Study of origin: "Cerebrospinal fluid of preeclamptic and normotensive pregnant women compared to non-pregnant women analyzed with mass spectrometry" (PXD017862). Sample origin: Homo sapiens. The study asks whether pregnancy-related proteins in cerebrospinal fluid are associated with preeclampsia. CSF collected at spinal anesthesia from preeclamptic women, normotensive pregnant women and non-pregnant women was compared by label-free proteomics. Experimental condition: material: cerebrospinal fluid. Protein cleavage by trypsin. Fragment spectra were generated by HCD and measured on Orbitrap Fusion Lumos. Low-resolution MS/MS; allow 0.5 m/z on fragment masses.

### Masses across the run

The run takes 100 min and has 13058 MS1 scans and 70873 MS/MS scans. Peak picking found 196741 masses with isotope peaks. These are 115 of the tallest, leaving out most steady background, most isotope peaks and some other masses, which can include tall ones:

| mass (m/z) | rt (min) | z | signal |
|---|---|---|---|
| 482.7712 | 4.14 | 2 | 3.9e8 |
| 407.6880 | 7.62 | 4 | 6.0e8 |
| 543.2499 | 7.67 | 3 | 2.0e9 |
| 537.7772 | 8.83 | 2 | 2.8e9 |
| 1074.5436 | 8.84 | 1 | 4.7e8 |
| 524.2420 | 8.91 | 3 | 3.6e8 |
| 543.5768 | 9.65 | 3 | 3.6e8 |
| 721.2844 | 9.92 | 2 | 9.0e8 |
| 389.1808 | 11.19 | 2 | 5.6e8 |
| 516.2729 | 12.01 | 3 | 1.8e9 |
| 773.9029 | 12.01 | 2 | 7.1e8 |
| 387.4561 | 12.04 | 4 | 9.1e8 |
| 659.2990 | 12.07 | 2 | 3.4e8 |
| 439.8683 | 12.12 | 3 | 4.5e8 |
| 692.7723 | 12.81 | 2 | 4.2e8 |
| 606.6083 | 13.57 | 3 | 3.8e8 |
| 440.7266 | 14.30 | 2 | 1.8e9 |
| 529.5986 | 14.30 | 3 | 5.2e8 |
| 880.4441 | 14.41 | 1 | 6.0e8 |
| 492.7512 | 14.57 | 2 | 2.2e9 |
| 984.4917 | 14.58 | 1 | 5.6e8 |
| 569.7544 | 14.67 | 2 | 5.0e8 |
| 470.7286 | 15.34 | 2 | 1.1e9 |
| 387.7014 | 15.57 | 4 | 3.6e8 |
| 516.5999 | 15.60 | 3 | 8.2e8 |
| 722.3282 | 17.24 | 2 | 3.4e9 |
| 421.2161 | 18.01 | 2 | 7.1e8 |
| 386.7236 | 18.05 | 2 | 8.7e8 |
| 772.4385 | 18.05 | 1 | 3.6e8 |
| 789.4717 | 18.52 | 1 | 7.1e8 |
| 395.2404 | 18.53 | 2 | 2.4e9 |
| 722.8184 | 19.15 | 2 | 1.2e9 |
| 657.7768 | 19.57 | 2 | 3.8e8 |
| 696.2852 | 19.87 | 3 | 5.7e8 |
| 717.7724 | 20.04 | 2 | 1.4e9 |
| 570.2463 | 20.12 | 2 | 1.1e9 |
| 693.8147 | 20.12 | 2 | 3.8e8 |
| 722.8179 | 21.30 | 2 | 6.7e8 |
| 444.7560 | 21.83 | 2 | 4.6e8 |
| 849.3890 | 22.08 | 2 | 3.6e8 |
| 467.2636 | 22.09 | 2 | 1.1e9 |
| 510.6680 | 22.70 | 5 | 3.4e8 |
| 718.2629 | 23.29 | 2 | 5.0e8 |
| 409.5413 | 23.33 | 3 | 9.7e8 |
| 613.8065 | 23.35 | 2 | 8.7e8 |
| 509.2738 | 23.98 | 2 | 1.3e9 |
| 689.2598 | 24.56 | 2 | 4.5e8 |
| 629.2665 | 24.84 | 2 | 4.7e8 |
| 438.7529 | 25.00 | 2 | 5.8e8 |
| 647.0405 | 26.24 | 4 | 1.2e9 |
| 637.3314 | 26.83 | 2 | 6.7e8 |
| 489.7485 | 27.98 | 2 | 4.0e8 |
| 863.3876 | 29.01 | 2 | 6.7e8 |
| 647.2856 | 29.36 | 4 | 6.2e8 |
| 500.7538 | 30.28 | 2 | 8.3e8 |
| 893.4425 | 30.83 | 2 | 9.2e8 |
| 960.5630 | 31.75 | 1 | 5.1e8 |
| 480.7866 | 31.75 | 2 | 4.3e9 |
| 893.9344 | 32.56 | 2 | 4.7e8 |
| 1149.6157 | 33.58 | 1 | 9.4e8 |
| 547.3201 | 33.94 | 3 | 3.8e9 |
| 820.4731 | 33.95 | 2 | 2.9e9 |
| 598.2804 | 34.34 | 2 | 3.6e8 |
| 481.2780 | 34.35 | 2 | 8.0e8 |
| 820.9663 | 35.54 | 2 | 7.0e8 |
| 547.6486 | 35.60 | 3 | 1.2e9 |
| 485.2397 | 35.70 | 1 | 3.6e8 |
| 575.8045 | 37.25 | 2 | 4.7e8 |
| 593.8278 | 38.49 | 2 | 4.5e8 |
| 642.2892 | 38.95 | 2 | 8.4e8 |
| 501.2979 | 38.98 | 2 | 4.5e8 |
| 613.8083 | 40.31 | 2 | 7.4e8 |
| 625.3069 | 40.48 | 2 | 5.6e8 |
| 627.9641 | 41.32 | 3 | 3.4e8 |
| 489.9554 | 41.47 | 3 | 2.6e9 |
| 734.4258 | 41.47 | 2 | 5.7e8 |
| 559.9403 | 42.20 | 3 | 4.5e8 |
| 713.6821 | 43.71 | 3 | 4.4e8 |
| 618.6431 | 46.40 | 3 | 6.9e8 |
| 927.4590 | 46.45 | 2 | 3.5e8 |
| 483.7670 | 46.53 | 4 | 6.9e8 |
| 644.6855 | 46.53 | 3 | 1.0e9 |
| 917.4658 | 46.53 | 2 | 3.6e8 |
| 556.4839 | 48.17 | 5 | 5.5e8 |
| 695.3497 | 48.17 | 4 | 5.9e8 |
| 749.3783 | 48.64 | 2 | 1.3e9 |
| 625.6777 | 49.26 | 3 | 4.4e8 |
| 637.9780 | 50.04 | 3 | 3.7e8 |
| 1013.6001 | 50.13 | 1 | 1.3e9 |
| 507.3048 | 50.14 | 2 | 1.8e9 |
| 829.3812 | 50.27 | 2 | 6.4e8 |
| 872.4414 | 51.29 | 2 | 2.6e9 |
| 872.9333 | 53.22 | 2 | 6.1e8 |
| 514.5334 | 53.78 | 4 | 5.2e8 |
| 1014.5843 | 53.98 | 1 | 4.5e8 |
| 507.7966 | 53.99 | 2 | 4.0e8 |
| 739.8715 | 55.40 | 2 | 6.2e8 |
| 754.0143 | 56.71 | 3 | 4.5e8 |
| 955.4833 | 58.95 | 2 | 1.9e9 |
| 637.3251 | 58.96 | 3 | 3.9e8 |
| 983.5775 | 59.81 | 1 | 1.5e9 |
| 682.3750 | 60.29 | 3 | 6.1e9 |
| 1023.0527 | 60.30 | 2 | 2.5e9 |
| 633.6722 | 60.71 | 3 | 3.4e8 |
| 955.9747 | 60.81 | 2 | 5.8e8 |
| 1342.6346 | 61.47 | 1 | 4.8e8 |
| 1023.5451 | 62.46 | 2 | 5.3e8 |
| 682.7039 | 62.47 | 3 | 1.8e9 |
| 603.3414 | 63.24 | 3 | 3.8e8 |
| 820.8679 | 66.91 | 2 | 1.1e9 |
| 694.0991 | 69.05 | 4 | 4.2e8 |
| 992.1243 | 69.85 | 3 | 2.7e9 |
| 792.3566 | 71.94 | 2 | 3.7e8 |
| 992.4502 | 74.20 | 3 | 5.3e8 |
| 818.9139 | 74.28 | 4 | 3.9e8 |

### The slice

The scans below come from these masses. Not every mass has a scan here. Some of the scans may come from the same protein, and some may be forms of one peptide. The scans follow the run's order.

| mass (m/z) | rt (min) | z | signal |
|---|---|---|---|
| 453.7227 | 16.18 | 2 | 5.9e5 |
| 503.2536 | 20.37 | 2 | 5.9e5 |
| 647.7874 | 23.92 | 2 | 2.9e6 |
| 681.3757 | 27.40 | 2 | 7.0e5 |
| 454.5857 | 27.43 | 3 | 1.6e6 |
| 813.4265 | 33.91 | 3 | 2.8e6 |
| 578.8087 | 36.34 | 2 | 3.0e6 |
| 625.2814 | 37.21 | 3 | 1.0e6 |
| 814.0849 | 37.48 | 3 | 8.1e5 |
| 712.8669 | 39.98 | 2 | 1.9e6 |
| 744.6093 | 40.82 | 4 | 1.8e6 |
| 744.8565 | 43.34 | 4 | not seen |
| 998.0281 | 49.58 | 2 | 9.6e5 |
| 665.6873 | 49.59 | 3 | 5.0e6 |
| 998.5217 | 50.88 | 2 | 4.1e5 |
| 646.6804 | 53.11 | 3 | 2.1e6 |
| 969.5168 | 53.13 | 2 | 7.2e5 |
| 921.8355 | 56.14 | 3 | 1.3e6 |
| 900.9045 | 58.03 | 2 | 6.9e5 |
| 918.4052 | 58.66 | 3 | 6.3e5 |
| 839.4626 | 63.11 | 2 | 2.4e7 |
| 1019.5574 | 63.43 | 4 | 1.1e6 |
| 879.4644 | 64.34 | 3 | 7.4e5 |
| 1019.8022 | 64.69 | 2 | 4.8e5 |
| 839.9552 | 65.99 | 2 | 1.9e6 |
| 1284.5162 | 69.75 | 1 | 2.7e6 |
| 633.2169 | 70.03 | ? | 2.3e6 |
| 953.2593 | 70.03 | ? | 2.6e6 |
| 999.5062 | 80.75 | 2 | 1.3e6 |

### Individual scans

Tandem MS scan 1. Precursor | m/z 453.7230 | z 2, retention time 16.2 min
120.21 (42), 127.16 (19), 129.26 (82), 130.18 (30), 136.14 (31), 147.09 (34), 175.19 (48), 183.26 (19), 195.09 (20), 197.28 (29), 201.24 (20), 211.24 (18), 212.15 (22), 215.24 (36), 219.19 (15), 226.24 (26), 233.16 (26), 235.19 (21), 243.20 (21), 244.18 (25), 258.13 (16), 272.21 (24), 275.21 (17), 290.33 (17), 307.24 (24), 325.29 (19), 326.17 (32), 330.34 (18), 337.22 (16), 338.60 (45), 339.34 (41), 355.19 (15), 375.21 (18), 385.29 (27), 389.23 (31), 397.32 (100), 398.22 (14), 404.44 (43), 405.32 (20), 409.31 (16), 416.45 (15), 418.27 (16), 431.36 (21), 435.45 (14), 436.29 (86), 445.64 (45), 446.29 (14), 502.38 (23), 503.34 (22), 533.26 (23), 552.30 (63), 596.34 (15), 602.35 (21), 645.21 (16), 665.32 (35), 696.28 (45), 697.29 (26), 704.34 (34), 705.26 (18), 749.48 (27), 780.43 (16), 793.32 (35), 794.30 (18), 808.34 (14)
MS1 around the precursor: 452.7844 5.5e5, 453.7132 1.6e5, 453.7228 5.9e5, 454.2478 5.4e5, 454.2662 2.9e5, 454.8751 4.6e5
Fragment annotation: 147.09 is y(1) +K, 244.18 is y(2) +P, 533.26 is y(4) +Q(deam)C(cam), 696.28 is y(5) +Y, 793.32 is y(6) +P, 397.32 is y(6)^2+, 211.24 is b(2) +LP, 645.21 is b(5)-18, 183.26 is a(2), 136.14 is immonium Y, 697.29 is y(5) 13C, 794.30 is y(6) 13C
Peptide matches:
* LPYQ(deam)C(cam)PK (99%)
Protein: Complement factor I (CFI, P05156)

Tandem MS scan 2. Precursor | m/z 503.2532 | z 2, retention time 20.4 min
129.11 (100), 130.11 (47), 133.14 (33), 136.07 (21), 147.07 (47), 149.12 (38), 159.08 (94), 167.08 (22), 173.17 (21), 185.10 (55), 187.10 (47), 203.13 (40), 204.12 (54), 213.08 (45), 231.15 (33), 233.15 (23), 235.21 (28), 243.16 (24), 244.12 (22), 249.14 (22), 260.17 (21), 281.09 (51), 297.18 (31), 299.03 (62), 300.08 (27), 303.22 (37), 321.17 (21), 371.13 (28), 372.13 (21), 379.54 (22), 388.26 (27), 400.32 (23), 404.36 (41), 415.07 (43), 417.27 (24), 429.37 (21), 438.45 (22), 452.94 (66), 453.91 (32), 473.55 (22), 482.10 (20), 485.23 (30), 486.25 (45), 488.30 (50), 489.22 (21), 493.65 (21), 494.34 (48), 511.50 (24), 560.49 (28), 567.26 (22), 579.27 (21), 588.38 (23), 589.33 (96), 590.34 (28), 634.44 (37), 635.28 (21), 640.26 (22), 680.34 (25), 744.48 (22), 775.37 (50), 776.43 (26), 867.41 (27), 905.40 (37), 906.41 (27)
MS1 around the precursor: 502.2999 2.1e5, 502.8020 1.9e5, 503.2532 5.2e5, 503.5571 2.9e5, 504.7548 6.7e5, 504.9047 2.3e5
Fragment annotation: 147.07 is y(1) +K, 204.12 is y(2) +G, 303.22 is y(3) +V, 488.30 is y(5) +AN, 589.33 is y(6) +T, 775.37 is y(7) +W, 388.26 is y(7)^2+, 231.15 is b(2) +ET, 129.11 is y(1)-18, 213.08 is b(2)-18, 203.13 is a(2), 417.27 is y(4) or b(3), 494.34 is p-18^2+, 159.08 is immonium W, 489.22 is y(5) 13C, 590.34 is y(6) 13C, 776.43 is y(7) 13C
Peptide matches:
* ETWTANVGK (99%)
Protein: Prothrombin (F2, P00734)

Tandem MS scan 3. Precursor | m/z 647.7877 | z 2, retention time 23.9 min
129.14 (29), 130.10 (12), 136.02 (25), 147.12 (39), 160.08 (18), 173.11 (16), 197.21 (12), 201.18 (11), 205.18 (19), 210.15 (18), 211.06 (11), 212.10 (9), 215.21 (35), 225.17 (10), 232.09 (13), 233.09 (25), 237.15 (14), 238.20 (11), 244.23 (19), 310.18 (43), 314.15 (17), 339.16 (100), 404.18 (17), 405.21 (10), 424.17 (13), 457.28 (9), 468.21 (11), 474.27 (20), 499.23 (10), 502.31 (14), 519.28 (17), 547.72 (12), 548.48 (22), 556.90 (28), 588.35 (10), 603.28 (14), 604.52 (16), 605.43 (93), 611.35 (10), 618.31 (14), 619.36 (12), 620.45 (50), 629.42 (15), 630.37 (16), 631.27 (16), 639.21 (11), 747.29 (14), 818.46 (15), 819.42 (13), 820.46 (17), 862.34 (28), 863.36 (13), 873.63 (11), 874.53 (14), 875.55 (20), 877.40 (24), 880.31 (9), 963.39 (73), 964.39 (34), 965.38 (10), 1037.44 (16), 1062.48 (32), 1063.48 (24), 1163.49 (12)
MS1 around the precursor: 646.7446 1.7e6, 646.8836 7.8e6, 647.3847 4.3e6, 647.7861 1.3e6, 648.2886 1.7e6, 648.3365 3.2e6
Fragment annotation: 147.12 is y(1) +K, 244.23 is y(2) +P, 404.18 is y(3) +C(cam), 519.28 is y(4) +N(deam), 618.31 is y(5) +V, 747.29 is y(6) +Q(deam), 862.34 is y(7) +D, 963.39 is y(8) +T, 1062.48 is y(9) +V, 1163.49 is y(10) +T, 233.09 is b(2) +MT, 129.14 is y(1)-18, 215.21 is b(2)-18, 314.15 is b(3)-18, 205.18 is a(2), 863.36 is y(7) 13C, 964.39 is y(8) 13C, 1063.48 is y(9) 13C
Peptide matches:
* MTVTDQ(deam)VN(deam)C(cam)PK (98%)
Protein: Apolipoprotein D (APOD, P05090)

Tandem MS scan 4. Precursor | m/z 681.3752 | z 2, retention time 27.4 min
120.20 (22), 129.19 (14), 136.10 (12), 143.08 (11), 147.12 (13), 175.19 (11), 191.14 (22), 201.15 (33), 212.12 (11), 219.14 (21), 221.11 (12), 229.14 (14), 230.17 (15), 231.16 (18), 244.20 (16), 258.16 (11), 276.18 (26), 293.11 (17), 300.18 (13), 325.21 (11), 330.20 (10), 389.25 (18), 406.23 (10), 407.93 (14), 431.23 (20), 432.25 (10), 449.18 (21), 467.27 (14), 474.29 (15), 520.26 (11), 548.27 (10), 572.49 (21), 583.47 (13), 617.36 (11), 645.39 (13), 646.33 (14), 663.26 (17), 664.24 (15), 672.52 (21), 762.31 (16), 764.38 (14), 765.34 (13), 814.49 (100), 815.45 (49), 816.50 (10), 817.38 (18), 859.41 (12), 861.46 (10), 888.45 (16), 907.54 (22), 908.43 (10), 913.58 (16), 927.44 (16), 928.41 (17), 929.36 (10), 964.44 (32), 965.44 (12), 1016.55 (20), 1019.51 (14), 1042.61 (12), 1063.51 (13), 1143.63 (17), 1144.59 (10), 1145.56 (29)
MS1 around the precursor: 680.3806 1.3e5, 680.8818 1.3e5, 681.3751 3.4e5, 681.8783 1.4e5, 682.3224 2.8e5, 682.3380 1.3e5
Fragment annotation: 175.19 is y(1) +R, 474.29 is y(4) +VTV, 814.49 is y(7) +PKD, 407.93 is y(7)^2+, 913.58 is y(8) +V, 1042.61 is y(9) +E, 1143.63 is y(10) +T, 572.49 is y(10)^2+, 219.14 is b(2) +AF, 449.18 is b(4) +TE, 548.27 is b(5) +V, 645.39 is b(6) +P, 888.45 is b(8) +KD, 201.15 is b(2)-18, 431.23 is b(4)-18, 191.14 is a(2), 520.26 is a(5), 617.36 is a(6), 672.52 is p-18^2+, 120.20 is immonium F, 815.45 is y(7) 13C, 1144.59 is y(10) 13C
Peptide matches:
* AFTEVPKDVTVR (99%)
Protein: V-set and transmembrane domain-containing protein 2B (VSTM2B, A6NLU5)

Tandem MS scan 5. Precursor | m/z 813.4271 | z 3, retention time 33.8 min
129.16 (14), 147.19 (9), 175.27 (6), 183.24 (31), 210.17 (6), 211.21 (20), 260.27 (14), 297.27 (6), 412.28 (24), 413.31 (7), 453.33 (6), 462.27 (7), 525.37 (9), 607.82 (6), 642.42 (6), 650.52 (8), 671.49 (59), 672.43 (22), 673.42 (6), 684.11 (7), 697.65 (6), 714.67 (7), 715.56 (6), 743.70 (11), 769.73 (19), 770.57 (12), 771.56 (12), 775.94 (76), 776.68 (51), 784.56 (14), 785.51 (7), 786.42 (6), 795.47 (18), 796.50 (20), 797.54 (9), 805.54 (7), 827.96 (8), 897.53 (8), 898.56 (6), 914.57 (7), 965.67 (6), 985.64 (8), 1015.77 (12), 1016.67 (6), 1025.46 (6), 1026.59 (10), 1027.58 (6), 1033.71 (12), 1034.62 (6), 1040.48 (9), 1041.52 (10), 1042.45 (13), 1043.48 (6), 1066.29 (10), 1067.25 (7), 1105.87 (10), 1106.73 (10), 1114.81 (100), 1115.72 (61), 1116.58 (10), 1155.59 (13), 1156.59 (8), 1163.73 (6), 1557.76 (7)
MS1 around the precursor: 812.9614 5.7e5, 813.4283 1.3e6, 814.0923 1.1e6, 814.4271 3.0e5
Fragment annotation: 147.19 is y(1) +K, 260.27 is y(2) +I, 671.49 is y(6), 784.56 is y(7) +L, 897.53 is y(8) +L, 1026.59 is y(9) +E, 914.57 is y(15)^2+, 1015.77 is y(17)^2+ +TT, 1066.29 is y(18)^2+ +T, 1114.81 is y(19)^2+ +P, 743.70 is y(19)^3+, 775.94 is y(20)^3+ +P, 211.21 is b(2) +LP, 1027.58 is b(9), 827.96 is b(14)^2+, 129.16 is y(1)-18, 697.65 is y(12)-18^2+, 1105.87 is y(19)-18^2+, 183.24 is a(2), 1155.59 is b(10) or y(10), 672.43 is y(6) 13C, 785.51 is y(7) 13C, 898.56 is y(8) 13C
Peptide matches:
* LPPTTTC(cam)QQQKEELLPAQDIK (99%)
Protein: Complement factor B (CFB, P00751)

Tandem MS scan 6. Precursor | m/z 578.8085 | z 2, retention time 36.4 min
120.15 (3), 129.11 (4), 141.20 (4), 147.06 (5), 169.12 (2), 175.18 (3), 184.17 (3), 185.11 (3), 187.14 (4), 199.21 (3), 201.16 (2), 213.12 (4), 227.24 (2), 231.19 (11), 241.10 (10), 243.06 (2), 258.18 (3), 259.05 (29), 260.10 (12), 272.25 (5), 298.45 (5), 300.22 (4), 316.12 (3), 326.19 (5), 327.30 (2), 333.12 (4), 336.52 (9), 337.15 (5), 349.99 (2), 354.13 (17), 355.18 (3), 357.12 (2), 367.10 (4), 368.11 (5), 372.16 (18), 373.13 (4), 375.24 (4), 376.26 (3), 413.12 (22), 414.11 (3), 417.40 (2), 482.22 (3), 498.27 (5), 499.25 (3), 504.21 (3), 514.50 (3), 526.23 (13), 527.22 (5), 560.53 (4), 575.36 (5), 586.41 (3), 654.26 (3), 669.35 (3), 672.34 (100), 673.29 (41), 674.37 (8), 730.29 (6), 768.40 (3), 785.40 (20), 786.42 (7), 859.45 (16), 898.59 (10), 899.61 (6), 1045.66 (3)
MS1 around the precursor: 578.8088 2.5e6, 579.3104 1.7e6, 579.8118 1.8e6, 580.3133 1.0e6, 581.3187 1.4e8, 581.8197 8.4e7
Fragment annotation: 147.06 is y(1) +K, 375.24 is y(3) +DI, 504.21 is y(4) +Q(deam), 575.36 is y(5) +A, 672.34 is y(6) +P, 336.52 is y(6)^2+, 785.40 is y(7) +L, 898.59 is y(8) +L, 259.05 is b(2) +EE, 372.16 is b(3) +L, 129.11 is y(1)-18, 357.12 is y(3)-18, 654.26 is y(6)-18, 768.40 is y(7)-17, 241.10 is b(2)-18, 354.13 is b(3)-18, 231.19 is a(2), 355.18 is b(3)-18 13C, 373.13 is b(3) 13C, 673.29 is y(6) 13C, 786.42 is y(7) 13C, 899.61 is y(8) 13C
Peptide matches:
* EELLPAQ(deam)DIK (99%)
Protein: Complement factor B (CFB, P00751)

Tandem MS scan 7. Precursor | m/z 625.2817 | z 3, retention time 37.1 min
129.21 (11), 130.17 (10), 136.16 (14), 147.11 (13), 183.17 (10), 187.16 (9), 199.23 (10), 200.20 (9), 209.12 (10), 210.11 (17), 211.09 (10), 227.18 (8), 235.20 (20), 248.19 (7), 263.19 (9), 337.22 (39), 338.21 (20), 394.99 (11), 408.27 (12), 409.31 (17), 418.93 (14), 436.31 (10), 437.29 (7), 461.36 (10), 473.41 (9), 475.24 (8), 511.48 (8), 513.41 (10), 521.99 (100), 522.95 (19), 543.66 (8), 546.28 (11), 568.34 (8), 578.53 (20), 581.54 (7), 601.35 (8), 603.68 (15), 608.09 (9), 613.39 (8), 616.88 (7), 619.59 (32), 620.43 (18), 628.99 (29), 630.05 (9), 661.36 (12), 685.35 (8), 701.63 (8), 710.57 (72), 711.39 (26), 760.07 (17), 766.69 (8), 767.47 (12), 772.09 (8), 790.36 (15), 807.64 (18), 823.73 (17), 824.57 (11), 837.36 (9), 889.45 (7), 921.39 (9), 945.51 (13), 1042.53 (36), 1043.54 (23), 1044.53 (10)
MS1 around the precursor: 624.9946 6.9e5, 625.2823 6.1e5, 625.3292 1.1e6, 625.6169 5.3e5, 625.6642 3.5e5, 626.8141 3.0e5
Fragment annotation: 409.31 is y(3) +FSR, 546.28 is y(4) +H, 661.36 is y(5) +D, 790.36 is y(6) +Q(deam), 921.39 is y(7) +M, 461.36 is y(7)^2+, 568.34 is y(9)^2+ +DV, 248.19 is b(4)^2+, 418.93 is b(7)-18^2+, 619.59 is p-18^3+
Peptide matches:
* QQTHMLDVMQ(deam)DHFSR (70%)
Protein: Clusterin (CLU, P10909), if the peptide is right

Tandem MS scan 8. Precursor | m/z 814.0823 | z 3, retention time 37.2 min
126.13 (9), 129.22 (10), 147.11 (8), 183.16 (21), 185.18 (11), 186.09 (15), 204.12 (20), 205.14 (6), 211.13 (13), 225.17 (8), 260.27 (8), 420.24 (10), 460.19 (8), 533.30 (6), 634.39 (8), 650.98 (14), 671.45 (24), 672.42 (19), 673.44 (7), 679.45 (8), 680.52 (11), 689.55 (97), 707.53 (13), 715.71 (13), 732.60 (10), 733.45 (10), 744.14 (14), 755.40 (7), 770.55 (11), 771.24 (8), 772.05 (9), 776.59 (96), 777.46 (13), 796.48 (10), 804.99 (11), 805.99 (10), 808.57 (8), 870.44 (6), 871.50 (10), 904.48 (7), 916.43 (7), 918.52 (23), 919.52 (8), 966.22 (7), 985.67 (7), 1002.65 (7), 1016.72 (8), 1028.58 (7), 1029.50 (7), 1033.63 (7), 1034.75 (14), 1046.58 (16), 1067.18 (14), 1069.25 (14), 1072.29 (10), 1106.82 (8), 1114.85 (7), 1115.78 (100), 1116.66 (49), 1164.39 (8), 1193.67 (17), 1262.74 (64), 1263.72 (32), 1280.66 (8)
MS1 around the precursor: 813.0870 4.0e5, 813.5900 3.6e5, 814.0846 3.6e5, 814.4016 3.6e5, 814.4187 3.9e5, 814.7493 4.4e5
Fragment annotation: 147.11 is y(1) +K, 260.27 is y(2) +I, 966.22 is y(16)^2+, 1016.72 is y(17)^2+ +T, 1067.18 is y(18)^2+ +T, 1115.78 is y(19)^2+ +P, 744.14 is y(19)^3+, 1164.39 is y(20)^2+ +P, 776.59 is y(20)^3+, 211.13 is b(2) +LP, 1033.63 is b(18)^2+, 183.16 is a(2), 871.50 is a(8), 707.53 is y(12)^2+ or b(12)^2+
Peptide matches:
* LPPTTTC(cam)QQQ(deam)KEELLPAQ(deam)DIK (20%)
* LPPTTTC(cam)QQ(deam)QKEELLPAQ(deam)DIK (20%)
* LPPTTTC(cam)Q(deam)QQKEELLPAQ(deam)DIK (20%)
* LPPTTTC(cam)Q(deam)Q(deam)QKEELLPAQDIK (15%)
Too few site-determining ions to place the modification firmly.
Protein: Complement factor B (CFB, P00751), if the peptide is right

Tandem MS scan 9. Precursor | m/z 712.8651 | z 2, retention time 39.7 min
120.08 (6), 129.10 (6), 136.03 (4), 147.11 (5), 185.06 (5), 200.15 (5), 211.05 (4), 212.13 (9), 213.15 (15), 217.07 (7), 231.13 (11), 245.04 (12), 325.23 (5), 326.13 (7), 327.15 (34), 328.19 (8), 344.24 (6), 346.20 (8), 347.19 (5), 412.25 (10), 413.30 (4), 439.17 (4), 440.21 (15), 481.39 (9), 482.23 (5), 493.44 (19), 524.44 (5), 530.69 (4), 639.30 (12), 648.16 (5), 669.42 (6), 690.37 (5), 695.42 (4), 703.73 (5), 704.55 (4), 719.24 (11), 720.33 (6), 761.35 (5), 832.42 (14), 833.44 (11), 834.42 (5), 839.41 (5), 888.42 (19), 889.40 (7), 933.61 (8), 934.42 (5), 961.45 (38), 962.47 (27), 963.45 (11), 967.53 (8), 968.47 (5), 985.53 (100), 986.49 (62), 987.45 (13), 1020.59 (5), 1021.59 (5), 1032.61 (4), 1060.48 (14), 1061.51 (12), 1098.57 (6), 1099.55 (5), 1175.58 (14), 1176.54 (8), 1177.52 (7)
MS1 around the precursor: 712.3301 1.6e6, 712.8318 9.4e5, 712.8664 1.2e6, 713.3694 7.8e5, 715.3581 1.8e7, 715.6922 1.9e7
Fragment annotation: 147.11 is y(1) +K, 347.19 is y(3) +SL, 888.42 is y(8), 985.53 is y(9) +P, 493.44 is y(9)^2+, 1098.57 is y(10) +L, 213.15 is b(2) +N(deam)P, 327.15 is b(3) +N, 440.21 is b(4) +L, 129.10 is y(1)-18, 967.53 is y(9)-18, 1060.48 is b(10)-18, 185.06 is a(2), 412.25 is a(4), 889.40 is y(8) 13C, 986.49 is y(9) 13C, 1099.55 is y(10) 13C
Peptide matches:
* N(deam)PNLPPETVDSLK (90%)
* NPN(deam)LPPETVDSLK (5%)
Too few site-determining ions to place the modification firmly.
Protein: Apolipoprotein D (APOD, P05090)

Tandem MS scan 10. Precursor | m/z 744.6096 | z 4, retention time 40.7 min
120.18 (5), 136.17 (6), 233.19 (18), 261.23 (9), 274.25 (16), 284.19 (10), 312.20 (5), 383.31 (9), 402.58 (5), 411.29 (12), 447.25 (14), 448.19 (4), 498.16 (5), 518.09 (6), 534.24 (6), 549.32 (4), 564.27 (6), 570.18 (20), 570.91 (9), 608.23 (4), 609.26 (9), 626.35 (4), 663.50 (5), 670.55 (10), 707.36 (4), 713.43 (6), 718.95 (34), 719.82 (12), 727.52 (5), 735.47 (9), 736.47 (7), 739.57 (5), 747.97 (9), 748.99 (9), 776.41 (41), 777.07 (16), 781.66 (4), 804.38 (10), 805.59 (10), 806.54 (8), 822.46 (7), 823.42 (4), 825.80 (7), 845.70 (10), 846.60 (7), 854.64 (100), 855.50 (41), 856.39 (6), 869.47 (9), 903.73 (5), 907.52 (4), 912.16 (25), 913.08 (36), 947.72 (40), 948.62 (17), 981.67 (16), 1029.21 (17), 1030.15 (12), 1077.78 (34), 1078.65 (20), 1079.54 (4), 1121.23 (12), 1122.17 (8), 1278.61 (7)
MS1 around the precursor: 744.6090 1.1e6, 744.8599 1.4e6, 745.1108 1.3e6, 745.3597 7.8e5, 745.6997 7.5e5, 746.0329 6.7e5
Fragment annotation: 284.19 is y(2) +HK, 383.31 is y(3) +V, 609.26 is y(5) +LI, 907.52 is y(9), 854.64 is y(16)^2+, 570.18 is y(16)^3+, 912.16 is y(17)^2+ +D, 947.72 is y(18)^2+ +A, 1029.21 is y(19)^2+ +Y, 1077.78 is y(20)^2+ +P, 718.95 is y(20)^3+, 1121.23 is y(21)^2+ +S, 747.97 is y(21)^3+, 261.23 is b(2) +FL, 735.47 is b(7), 822.46 is b(8) +S, 845.70 is y(16)-18^2+, 804.38 is b(8)-18, 233.19 is a(2), 707.36 is a(7), 136.17 is immonium Y, 823.42 is b(8) 13C
Peptide matches:
* FLC(cam)TGGVSPYADPNTC(cam)RGDSGGPLIVHK (99%)
Protein: Complement factor B (CFB, P00751)

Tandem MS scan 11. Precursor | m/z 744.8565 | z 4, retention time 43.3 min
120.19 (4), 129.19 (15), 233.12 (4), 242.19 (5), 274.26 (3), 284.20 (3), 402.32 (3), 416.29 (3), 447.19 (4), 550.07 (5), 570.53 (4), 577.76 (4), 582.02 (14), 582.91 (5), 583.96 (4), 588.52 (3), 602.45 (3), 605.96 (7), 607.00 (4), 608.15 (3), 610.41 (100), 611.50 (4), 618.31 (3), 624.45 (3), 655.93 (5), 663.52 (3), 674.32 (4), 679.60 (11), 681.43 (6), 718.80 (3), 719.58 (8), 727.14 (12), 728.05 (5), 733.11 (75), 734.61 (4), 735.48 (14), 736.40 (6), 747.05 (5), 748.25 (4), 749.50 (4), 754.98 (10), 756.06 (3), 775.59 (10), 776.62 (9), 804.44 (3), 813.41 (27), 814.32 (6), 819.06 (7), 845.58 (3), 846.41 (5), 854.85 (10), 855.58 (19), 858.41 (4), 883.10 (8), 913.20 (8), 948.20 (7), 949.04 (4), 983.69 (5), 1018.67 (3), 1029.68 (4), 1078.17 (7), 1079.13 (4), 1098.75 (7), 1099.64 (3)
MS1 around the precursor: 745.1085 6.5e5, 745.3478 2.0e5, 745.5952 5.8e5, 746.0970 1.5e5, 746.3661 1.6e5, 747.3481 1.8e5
Fragment annotation: 284.20 is y(2) +HK, 854.85 is y(16)^2+, 948.20 is y(18)^2+ +AD, 1029.68 is y(19)^2+ +Y, 1078.17 is y(20)^2+ +P, 735.48 is b(7), 129.19 is y(1)-18, 804.44 is b(8)-18, 233.12 is a(2), 813.41 is y(24)-18^3+ or y(24)-17^3+, 736.40 is b(7) 13C
Peptide matches:
* FLC(cam)TGGVSPYADPN(deam)TC(cam)RGDSGGPLIVHK (30%)
* FLC(cam)TGGVSPYADPNTC(cam)R(cit)GDSGGPLIVHK (10%)
Too few site-determining ions to place the modification firmly.
Protein: Complement factor B (CFB, P00751), if the peptide is right

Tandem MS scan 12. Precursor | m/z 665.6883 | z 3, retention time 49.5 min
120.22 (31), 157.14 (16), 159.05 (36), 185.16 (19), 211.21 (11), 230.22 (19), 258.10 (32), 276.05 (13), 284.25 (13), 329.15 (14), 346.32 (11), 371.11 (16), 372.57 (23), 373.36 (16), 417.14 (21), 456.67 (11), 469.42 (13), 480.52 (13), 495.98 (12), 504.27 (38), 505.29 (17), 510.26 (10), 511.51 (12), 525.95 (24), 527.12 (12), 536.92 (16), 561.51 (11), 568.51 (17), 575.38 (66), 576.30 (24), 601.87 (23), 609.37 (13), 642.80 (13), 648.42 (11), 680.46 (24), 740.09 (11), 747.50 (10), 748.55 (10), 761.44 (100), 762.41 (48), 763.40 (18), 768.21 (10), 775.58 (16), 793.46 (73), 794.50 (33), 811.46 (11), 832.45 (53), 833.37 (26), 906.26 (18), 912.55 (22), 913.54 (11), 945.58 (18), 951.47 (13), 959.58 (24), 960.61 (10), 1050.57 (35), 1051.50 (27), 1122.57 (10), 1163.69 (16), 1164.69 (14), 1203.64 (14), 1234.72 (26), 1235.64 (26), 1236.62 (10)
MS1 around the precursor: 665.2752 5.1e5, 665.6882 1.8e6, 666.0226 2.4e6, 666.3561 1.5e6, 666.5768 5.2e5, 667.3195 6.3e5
Fragment annotation: 346.32 is y(3) +QAK, 504.27 is y(5) +SA, 575.38 is y(6) +A, 761.44 is y(7) +W, 832.45 is y(8) +A, 945.58 is y(9) +L, 601.87 is y(11)^2+ +PC(cam), 906.26 is y(17)^2+, 185.16 is b(2) +LA, 284.25 is b(3) +V, 680.46 is b(7), 793.46 is b(8) +L, 1050.57 is b(10) +PC(cam), 525.95 is b(10)^2+, 1163.69 is b(11) +L, 1234.72 is b(12) +A, 157.14 is a(2), 417.14 is y(4) or y(8)^2+, 159.05 is immonium W, 505.29 is y(5) 13C, 576.30 is y(6) 13C, 762.41 is y(7) 13C, 794.50 is b(8) 13C, 833.37 is y(8) 13C, 1051.50 is b(10) 13C, 1164.69 is b(11) 13C
Peptide matches:
* LAVTTHGLPC(cam)LAWASAQAK (99%)
Protein: Prothrombin (F2, P00734)

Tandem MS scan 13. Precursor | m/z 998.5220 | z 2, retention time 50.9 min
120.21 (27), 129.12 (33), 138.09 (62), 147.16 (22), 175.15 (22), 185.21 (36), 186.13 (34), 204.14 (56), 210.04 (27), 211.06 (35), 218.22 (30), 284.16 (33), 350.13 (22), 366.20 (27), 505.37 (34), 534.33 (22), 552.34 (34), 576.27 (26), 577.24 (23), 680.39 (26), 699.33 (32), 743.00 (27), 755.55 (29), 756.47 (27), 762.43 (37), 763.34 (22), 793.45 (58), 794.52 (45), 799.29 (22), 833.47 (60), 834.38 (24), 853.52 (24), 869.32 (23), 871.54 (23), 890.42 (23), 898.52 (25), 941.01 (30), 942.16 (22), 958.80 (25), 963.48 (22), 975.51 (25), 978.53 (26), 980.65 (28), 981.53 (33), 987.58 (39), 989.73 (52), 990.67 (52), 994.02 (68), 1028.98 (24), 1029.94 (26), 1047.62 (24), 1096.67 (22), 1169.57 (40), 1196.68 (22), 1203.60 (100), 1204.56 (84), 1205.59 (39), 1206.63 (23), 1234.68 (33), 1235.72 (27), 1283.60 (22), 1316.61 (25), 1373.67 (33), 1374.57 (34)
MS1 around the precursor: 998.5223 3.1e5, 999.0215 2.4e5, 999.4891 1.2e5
Against scan 12, the neutral mass is about 0.99 Da heavier. Recurring here: that scan's b(2), b(3), b(7), b(8) and b(12).
Fragment annotation: 147.16 is y(1) +K, 218.22 is y(2) +A, 505.37 is y(5) +SAQ(deam), 576.27 is y(6) +A, 762.43 is y(7) +W, 833.47 is y(8) +A, 1203.60 is y(11) +PC(cam)L, 1316.61 is y(12) +L, 1373.67 is y(13) +G, 185.21 is b(2) +LA, 284.16 is b(3) +V, 680.39 is b(7), 793.45 is b(8) +L, 1234.68 is b(12), 129.12 is y(1)-18, 890.42 is b(9) or b(17)^2+, 989.73 is p-18^2+, 763.34 is y(7) 13C, 834.38 is y(8) 13C, 1204.56 is y(11) 13C, 1235.72 is b(12) 13C, 1374.57 is y(13) 13C
Peptide matches:
* LAVTTHGLPC(cam)LAWASAQ(deam)AK (95%)
Protein: Prothrombin (F2, P00734)

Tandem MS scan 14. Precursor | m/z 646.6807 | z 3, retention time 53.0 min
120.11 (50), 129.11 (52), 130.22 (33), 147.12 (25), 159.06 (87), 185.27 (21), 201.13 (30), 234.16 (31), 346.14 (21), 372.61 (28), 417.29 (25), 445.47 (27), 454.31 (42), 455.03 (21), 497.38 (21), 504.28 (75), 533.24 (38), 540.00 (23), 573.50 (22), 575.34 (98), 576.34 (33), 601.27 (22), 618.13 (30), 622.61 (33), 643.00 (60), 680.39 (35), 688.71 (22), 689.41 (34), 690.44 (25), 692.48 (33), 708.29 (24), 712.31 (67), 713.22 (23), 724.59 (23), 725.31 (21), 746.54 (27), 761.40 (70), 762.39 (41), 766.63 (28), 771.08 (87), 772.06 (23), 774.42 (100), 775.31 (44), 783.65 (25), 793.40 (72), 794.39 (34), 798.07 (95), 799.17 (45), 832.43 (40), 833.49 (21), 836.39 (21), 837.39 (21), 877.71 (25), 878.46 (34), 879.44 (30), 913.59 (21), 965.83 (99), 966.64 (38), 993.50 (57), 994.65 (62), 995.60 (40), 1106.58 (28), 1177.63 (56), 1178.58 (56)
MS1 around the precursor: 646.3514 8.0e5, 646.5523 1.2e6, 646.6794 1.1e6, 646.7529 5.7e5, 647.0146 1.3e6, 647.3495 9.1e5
Against scan 12, the neutral mass is about 57.02 Da lighter. The peaks in common include that scan's b(2), b(7), b(8), y(3), y(5), y(6), y(7) and y(8). Shifted by that mass, divided by the ion's charge: that scan's b(10) to 993.50, b(10)^2+ to 497.38, b(11) to 1106.58, b(12) to 1177.63, y(11)^2+ to 573.50.
Fragment annotation: 147.12 is y(1) +K, 346.14 is y(3) +QA, 417.29 is y(4) +A, 504.28 is y(5) +S, 575.34 is y(6) +A, 761.40 is y(7) +W, 832.43 is y(8) +A, 573.50 is y(11)^2+ +PCL, 877.71 is y(17)^2+, 185.27 is b(2) +LA, 680.39 is b(7), 793.40 is b(8) +L, 993.50 is b(10) +PC, 497.38 is b(10)^2+, 1106.58 is b(11) +L, 1177.63 is b(12) +A, 129.11 is y(1)-18, 159.06 is immonium W, 576.34 is y(6) 13C, 762.39 is y(7) 13C, 794.39 is b(8) 13C, 833.49 is y(8) 13C
Peptide matches:
* LAVTTHGLPCLAWASAQAK (99%)
Protein: Prothrombin (F2, P00734)

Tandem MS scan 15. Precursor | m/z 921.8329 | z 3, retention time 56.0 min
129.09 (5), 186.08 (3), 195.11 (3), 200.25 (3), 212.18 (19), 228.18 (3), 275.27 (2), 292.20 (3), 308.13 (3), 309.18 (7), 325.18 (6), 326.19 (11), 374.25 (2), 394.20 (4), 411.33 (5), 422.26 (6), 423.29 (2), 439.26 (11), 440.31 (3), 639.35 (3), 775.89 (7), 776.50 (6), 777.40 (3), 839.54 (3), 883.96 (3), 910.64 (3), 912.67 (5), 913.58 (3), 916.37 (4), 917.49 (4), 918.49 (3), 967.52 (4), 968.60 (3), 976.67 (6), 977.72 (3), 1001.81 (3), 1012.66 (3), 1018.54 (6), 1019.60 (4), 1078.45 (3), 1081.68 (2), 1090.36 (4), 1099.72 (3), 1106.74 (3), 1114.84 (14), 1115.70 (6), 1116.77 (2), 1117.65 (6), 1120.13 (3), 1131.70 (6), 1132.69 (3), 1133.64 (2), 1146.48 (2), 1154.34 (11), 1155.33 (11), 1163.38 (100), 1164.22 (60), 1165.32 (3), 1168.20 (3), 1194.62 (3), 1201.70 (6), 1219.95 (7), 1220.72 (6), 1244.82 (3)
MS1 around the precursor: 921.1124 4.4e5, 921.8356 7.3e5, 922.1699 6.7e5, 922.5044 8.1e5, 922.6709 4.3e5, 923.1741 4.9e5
Fragment annotation: 275.27 is y(2) +KK, 374.25 is y(3) +V, 917.49 is y(8), 1018.54 is y(9) +T, 1131.70 is y(10) +L, 1244.82 is y(11) +I, 1114.84 is y(20)^2+, 1163.38 is y(21)^2+ +P, 1219.95 is y(22)^2+ +L, 212.18 is b(2) +NP, 326.19 is b(3) +N, 439.26 is b(4) +L, 639.35 is b(12)^2+, 967.52 is b(18)^2+, 1081.68 is b(20)^2+ +NN, 1154.34 is y(21)-18^2+, 195.11 is b(2)-17, 308.13 is b(3)-18, 309.18 is b(3)-17, 422.26 is b(4)-17, 423.29 is b(4)-17 13C, 440.31 is b(4) 13C, 1019.60 is y(9) 13C, 1132.69 is y(10) 13C
Peptide matches:
* NPNLPPETVDSLKNILTSNNIDVKK (99%)
Protein: Apolipoprotein D (APOD, P05090)

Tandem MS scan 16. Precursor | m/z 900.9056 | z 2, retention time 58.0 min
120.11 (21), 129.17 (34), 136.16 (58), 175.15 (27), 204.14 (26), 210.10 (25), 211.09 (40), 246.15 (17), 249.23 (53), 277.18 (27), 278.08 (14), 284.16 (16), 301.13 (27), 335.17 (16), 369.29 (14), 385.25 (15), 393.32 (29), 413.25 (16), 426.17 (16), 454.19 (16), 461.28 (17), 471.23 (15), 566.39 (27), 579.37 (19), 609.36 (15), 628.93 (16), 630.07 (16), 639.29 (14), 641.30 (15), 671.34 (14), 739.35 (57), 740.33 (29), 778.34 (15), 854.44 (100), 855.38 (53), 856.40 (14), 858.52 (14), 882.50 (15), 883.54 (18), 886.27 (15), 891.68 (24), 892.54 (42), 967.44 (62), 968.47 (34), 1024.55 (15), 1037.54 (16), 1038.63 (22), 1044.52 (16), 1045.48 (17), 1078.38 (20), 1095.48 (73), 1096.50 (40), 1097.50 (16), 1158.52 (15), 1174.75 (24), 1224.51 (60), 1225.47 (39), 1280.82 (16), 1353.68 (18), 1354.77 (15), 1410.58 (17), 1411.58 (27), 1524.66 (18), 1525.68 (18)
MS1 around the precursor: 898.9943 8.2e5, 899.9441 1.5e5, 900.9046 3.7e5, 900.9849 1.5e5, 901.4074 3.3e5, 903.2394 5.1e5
Fragment annotation: 175.15 is y(1) +R, 246.15 is y(2) +A, 393.32 is y(3) +F, 579.37 is y(4) +W, 739.35 is y(5) +C(cam), 854.44 is y(6) +D, 967.44 is y(7) +I, 1095.48 is y(8) +Q, 1224.51 is y(9) +E, 1353.68 is y(10) +E, 1410.58 is y(11) +G, 1524.66 is y(12) +N, 277.18 is b(2) +IY, 1044.52 is b(9)-18, 1045.48 is b(9)-17, 249.23 is a(2), 120.11 is immonium F, 136.16 is immonium Y, 740.33 is y(5) 13C, 855.38 is y(6) 13C, 968.47 is y(7) 13C, 1096.50 is y(8) 13C, 1225.47 is y(9) 13C, 1354.77 is y(10) 13C, 1525.68 is y(12) 13C
Peptide matches:
* IYNGEEQIDC(cam)WFAR (99%)
Protein: Inter-alpha-trypsin inhibitor heavy chain H5 (ITIH5, Q86UX2)

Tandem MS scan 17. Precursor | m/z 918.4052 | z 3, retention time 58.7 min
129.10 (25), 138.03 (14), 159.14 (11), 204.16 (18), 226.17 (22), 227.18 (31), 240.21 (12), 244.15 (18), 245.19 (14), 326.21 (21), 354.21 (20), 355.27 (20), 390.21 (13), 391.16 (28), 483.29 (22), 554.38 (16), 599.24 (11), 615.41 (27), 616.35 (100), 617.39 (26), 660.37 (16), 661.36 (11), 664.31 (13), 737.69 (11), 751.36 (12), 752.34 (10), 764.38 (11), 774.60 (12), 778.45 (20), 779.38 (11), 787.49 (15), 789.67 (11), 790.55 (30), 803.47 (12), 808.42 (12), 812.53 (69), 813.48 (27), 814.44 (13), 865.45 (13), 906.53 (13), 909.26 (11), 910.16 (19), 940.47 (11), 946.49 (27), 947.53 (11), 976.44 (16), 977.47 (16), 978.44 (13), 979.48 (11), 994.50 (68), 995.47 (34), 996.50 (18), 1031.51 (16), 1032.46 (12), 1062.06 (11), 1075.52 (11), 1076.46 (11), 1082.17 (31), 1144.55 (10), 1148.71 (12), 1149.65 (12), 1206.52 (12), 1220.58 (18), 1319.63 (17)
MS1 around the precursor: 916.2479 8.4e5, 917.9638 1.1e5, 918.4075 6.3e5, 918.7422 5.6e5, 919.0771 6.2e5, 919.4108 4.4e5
Fragment annotation: 390.21 is y(3) +KQD, 616.35 is y(5) +PQ(deam), 946.49 is y(8) +GC(cam)I, 1075.52 is y(9) +E, 1206.52 is y(10) +M, 751.36 is b(6), 808.42 is b(7) +G, 994.50 is b(8) +W, 1220.58 is b(10) +PE, 660.37 is b(11)^2+ +V, 774.60 is b(13)^2+ +VE, 244.15 is y(2)-18, 976.44 is b(8)-18, 977.47 is b(8)-17, 1319.63 is b(11) or y(22)^2+, 159.14 is immonium W, 617.39 is y(5) 13C, 947.53 is y(8) 13C, 995.47 is b(8) 13C
Peptide matches:
* DTNKYEGWPEVVEMEGC(cam)IPQ(deam)KQD (65%)
* DTNKYEGWPEVVEMEGC(cam)IPQKQ(deam)D (20%)
Too few site-determining ions to place the modification firmly.
Protein: Protein FAM3C (FAM3C, Q92520)

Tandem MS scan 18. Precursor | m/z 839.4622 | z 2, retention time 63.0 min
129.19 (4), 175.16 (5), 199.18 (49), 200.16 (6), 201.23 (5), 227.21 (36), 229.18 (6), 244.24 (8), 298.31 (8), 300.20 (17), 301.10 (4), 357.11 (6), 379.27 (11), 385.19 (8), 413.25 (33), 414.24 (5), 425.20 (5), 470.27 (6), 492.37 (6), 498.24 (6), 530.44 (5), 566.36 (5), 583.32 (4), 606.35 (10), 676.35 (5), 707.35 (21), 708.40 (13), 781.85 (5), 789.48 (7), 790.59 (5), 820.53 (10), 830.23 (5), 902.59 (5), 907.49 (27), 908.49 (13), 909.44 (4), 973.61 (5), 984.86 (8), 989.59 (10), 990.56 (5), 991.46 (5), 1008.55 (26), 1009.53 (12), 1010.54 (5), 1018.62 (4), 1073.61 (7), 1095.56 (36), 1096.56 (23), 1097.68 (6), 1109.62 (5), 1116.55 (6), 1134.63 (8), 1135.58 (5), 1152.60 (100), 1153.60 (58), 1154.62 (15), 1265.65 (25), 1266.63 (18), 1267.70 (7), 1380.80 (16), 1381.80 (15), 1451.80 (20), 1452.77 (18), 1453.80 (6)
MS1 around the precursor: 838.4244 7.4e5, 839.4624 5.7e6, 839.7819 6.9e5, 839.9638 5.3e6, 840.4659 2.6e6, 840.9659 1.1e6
Fragment annotation: 175.16 is y(1) +R, 379.27 is y(3) +GF, 492.37 is y(4) +L, 606.35 is y(5) +N, 707.35 is y(6) +T, 820.53 is y(7) +I, 907.49 is y(8) +S, 1008.55 is y(9) +T, 1095.56 is y(10) +S, 1152.60 is y(11) +G, 1265.65 is y(12) +L, 1380.80 is y(13) +D, 1451.80 is y(14) +A, 227.21 is b(2) +LI, 298.31 is b(3) +A, 413.25 is b(4) +D, 583.32 is b(6) +LG, 1134.63 is y(11)-18, 566.36 is b(6)-17, 199.18 is a(2), 385.19 is a(4), 414.24 is b(4) 13C, 708.40 is y(6) 13C, 908.49 is y(8) 13C, 1009.53 is y(9) 13C, 1096.56 is y(10) 13C, 1153.60 is y(11) 13C, 1266.63 is y(12) 13C, 1381.80 is y(13) 13C, 1452.77 is y(14) 13C
Peptide matches:
* LIADLGSTSITNLGFR (99%)
Protein: Protein FAM3C (FAM3C, Q92520)

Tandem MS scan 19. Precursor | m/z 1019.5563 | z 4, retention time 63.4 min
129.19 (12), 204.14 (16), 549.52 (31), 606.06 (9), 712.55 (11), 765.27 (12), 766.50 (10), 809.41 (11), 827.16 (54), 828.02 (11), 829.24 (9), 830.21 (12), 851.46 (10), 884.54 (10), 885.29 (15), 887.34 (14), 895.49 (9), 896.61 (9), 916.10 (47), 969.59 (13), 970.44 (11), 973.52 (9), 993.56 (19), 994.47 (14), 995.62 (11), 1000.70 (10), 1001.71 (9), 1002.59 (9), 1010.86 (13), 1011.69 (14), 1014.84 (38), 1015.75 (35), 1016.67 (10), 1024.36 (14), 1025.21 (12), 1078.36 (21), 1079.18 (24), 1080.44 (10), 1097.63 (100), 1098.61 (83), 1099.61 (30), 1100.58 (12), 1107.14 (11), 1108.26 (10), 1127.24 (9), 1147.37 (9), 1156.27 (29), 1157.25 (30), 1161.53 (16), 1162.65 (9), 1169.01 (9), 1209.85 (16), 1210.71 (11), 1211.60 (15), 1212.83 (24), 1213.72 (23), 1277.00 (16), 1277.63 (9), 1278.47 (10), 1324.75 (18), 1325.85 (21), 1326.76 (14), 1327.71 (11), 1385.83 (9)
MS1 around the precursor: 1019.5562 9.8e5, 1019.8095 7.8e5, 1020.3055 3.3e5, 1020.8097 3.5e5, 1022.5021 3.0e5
Fragment annotation: 887.34 is y(7), 1000.70 is y(8) +I, 1097.63 is y(9) +P, 549.52 is y(9)^2+, 606.06 is y(10)^2+ +L, 1324.75 is y(11) +N, 712.55 is y(12)^2+ +V, 1024.36 is y(18)^2+, 1156.27 is b(22)^2+, 1212.83 is b(23)^2+ +L, 1277.00 is b(24)^2+ +Q, 129.19 is y(1)-18, 1098.61 is y(9) 13C
Peptide matches:
* VTGWGNLKETWTANVGKGQPSVLQVVNLPIVERPVC(cam)K at M+1 (75%)
* VTGWGNLKETWTANVGKGQ(deam)PSVLQVVNLPIVERPVC(cam)K (5%)
A deamidated peptide is hard to tell from a heavier isotope of the unmodified one.
Protein: Prothrombin (F2, P00734), if the peptide is right

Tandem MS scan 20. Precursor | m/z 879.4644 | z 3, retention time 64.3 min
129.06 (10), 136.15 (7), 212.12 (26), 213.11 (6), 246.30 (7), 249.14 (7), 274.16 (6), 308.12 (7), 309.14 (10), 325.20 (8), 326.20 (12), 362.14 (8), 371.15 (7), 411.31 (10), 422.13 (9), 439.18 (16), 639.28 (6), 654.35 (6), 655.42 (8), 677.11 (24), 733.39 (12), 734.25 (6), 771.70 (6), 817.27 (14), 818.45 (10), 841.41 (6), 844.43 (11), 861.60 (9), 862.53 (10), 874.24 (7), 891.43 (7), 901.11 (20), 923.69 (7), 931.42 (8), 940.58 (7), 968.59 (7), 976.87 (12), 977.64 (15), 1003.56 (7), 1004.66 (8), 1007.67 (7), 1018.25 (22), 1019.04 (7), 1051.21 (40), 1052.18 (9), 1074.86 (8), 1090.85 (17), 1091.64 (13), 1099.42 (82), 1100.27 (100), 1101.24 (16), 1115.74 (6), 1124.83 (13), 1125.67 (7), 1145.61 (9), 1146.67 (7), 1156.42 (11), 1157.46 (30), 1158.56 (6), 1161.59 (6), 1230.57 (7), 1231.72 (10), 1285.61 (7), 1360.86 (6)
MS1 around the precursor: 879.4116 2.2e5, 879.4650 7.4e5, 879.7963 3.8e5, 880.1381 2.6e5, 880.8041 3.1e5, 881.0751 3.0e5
Fragment annotation: 246.30 is y(2) +VK, 891.43 is y(8), 1004.66 is y(9) +L, 1231.72 is y(11) +NI, 1051.21 is y(19)^2+, 1099.42 is y(20)^2+ +P, 1156.42 is y(21)^2+ +L, 212.12 is b(2) +NP, 326.20 is b(3) +N, 439.18 is b(4) +L, 639.28 is b(12)^2+, 817.27 is b(15)^2+ +KNI, 129.06 is y(1)-18, 1090.85 is y(20)-18^2+, 308.12 is b(3)-18, 309.14 is b(3)-17, 422.13 is b(4)-17, 411.31 is a(4)
Peptide matches:
* NPNLPPETVDSLKNILTSNN(deam)IDVK (40%)
* NPNLPPETVDSLKNILTSN(deam)NIDVK (35%)
* NPNLPPETVDSLKN(deam)ILTSNNIDVK (5%)
Too few site-determining ions to place the modification firmly.
Protein: Apolipoprotein D (APOD, P05090), if the peptide is right

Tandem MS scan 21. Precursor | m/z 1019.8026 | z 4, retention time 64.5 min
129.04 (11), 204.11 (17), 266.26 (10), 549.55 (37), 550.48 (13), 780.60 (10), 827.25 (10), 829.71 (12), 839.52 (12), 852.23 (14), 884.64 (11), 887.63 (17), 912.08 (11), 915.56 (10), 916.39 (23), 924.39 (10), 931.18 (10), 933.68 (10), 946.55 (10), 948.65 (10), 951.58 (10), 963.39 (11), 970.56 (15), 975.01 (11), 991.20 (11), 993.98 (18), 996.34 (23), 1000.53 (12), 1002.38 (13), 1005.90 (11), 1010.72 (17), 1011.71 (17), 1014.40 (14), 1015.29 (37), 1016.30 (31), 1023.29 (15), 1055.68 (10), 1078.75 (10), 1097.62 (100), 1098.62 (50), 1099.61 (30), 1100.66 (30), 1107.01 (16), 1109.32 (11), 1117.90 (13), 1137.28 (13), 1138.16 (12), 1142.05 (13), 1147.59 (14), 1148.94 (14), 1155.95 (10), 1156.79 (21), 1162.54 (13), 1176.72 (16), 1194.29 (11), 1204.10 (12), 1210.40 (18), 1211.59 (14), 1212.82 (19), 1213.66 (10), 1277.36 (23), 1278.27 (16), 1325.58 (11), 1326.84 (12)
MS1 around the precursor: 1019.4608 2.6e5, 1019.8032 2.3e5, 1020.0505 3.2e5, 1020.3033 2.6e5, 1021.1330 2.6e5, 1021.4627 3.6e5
Fragment annotation: 887.63 is y(7), 1000.53 is y(8) +I, 1097.62 is y(9) +P, 549.55 is y(9)^2+, 1325.58 is y(11) +N(deam)L, 829.71 is b(15)^2+, 1014.40 is b(19)^2+, 1107.01 is b(21)^2+ +PS, 1155.95 is b(22)^2+ +V, 1212.82 is b(23)^2+ +L, 884.64 is b(25)^3+ +QV, 129.04 is y(1)-18, 839.52 is b(8)-17, 1015.29 is p-18^4+, 1098.62 is y(9) 13C
Peptide matches:
* VTGWGNLKETWTANVGKGQPSVLQVVN(deam)LPIVERPVC(cam)K at M+1 (70%)
* VTGWGNLKETWTANVGKGQPSVLQ(deam)VVNLPIVERPVC(cam)K at M+1 (5%)
Protein: Prothrombin (F2, P00734), if the peptide is right

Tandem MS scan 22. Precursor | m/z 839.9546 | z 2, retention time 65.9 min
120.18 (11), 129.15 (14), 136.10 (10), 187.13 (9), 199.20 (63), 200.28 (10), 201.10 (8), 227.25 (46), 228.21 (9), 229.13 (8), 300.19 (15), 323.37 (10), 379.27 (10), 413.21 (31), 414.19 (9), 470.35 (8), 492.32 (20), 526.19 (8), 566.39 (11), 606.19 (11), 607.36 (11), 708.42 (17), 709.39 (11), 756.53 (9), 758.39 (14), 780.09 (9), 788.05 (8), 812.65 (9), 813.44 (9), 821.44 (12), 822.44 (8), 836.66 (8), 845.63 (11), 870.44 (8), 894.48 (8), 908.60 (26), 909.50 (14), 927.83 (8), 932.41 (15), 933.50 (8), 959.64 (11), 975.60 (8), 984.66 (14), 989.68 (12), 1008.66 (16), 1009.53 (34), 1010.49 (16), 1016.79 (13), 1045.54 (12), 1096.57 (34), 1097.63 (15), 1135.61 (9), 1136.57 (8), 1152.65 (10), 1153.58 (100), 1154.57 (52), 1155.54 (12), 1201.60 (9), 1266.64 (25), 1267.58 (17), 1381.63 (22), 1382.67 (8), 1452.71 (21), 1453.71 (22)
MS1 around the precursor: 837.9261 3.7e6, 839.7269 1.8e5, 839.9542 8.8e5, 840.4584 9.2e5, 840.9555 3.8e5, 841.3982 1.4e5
Relative to scan 18, this peptide measures about 0.98 Da heavier. Shared peaks include scan 18's b(2), b(4), y(3) and y(4).
Fragment annotation: 379.27 is y(3) +GFR, 492.32 is y(4) +L, 607.36 is y(5) +N(deam), 708.42 is y(6) +T, 821.44 is y(7) +I, 908.60 is y(8) +S, 1009.53 is y(9) +T, 1096.57 is y(10) +S, 1153.58 is y(11) +G, 1266.64 is y(12) +L, 1381.63 is y(13) +D, 1452.71 is y(14) +A, 227.25 is b(2) +LI, 413.21 is b(4) +AD, 526.19 is b(5) +L, 1135.61 is y(11)-18, 199.20 is a(2), 120.18 is immonium F, 414.19 is b(4) 13C, 822.44 is y(7) 13C, 909.50 is y(8) 13C, 1010.49 is y(9) 13C, 1097.63 is y(10) 13C, 1154.57 is y(11) 13C, 1267.58 is y(12) 13C, 1382.67 is y(13) 13C, 1453.71 is y(14) 13C
Peptide matches:
* LIADLGSTSITN(deam)LGFR (98%)
Protein: Protein FAM3C (FAM3C, Q92520)

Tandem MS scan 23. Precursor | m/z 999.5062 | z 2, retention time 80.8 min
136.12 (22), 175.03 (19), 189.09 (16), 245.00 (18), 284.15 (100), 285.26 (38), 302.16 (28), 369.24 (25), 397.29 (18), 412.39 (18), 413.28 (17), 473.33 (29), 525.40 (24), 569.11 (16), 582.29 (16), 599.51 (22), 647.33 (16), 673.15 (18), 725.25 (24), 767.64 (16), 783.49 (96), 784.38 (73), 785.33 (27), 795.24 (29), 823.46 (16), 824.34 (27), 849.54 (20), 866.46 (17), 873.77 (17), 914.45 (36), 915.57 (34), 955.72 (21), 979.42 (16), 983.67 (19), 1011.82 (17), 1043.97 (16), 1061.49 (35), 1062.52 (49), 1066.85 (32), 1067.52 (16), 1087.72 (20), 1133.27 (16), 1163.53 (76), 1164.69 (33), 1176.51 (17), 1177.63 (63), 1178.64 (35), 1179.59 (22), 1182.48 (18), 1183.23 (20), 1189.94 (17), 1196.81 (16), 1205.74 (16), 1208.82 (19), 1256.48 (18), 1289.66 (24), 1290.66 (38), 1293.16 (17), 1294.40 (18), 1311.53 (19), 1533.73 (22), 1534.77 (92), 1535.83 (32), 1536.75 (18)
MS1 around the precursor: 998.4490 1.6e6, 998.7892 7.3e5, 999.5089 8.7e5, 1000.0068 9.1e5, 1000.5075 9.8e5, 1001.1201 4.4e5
Fragment annotation: 175.03 is y(1) +R, 783.49 is y(7), 914.45 is y(8) +M, 1061.49 is y(9) +F, 1176.51 is y(10) +D, 1289.66 is y(11) +L, 1533.73 is y(13) +PF, 767.64 is y(13)^2+, 189.09 is b(2) +TS, 302.16 is b(3) +I, 582.29 is y(5)-17, 284.15 is b(3)-18, 136.12 is immonium Y
Peptide matches:
* TSIYPFLDFMPSPQ(deam)VVR (90%)
Protein: Biotinidase (BTD, P43251)

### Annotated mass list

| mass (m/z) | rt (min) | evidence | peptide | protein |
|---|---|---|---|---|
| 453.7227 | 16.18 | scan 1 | LPYQ(deam)C(cam)PK | CFI |
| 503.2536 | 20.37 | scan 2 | ETWTANVGK | F2 |
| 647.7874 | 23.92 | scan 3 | MTVTDQ(deam)VN(deam)C(cam)PK | APOD |
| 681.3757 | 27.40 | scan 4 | AFTEVPKDVTVR | VSTM2B |
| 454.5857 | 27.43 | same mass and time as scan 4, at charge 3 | AFTEVPKDVTVR | VSTM2B |
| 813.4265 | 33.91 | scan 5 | LPPTTTC(cam)QQQKEELLPAQDIK | CFB |
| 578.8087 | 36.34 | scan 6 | EELLPAQ(deam)DIK | CFB |
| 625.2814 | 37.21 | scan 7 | QQTHMLDVMQ(deam)DHFSR (uncertain) | CLU, if the peptide is right |
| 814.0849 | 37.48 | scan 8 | LPPTTTC(cam)QQQ(deam)KEELLPAQ(deam)DIK (only a guess) | CFB, if the peptide is right |
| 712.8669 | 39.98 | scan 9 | N(deam)PNLPPETVDSLK (site uncertain) | APOD |
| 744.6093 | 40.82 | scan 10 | FLC(cam)TGGVSPYADPNTC(cam)RGDSGGPLIVHK | CFB |
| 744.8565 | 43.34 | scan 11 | FLC(cam)TGGVSPYADPN(deam)TC(cam)RGDSGGPLIVHK (only a guess) | CFB, if the peptide is right |
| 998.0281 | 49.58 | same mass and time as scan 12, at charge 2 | LAVTTHGLPC(cam)LAWASAQAK | F2 |
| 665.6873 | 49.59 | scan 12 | LAVTTHGLPC(cam)LAWASAQAK | F2 |
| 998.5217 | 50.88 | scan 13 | LAVTTHGLPC(cam)LAWASAQ(deam)AK | F2 |
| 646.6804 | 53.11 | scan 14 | LAVTTHGLPCLAWASAQAK | F2 |
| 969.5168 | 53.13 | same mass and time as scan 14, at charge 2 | LAVTTHGLPCLAWASAQAK | F2 |
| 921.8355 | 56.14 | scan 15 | NPNLPPETVDSLKNILTSNNIDVKK | APOD |
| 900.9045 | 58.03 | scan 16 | IYNGEEQIDC(cam)WFAR | ITIH5 |
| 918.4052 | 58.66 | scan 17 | DTNKYEGWPEVVEMEGC(cam)IPQ(deam)KQD (site uncertain) | FAM3C |
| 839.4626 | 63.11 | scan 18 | LIADLGSTSITNLGFR | FAM3C |
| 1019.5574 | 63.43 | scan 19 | VTGWGNLKETWTANVGKGQPSVLQVVNLPIVERPVC(cam)K at M+1 (uncertain) | F2, if the peptide is right |
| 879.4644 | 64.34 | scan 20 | NPNLPPETVDSLKNILTSNN(deam)IDVK (only a guess) | APOD, if the peptide is right |
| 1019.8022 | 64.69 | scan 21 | VTGWGNLKETWTANVGKGQPSVLQVVN(deam)LPIVERPVC(cam)K at M+1 (uncertain) | F2, if the peptide is right |
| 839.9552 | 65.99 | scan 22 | LIADLGSTSITN(deam)LGFR | FAM3C |
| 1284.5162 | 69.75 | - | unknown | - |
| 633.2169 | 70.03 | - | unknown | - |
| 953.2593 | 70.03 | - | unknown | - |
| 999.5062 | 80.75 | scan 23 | TSIYPFLDFMPSPQ(deam)VVR | BTD |

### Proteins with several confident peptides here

- Scans 2, 12, 13 and 14: 2 peptides of Prothrombin (F2, P00734). These scans cover residues 225-243 and 509-517 of its 622 residues. Scans 19 and 21 may belong here too.
- Scans 3, 9 and 15: 3 peptides of Apolipoprotein D (APOD, P05090). These scans cover residues 152-187 of its 189 residues. Scan 20 may belong here too.
- Scans 5, 6 and 10: 3 peptides of Complement factor B (CFB, P00751). These scans cover residues 609-629 and 680-707 of its 764 residues. Scans 8 and 11 may belong here too.
- Scans 17, 18 and 22: 2 peptides of Protein FAM3C (FAM3C, Q92520). These scans cover residues 164-179 and 205-227 of its 227 residues.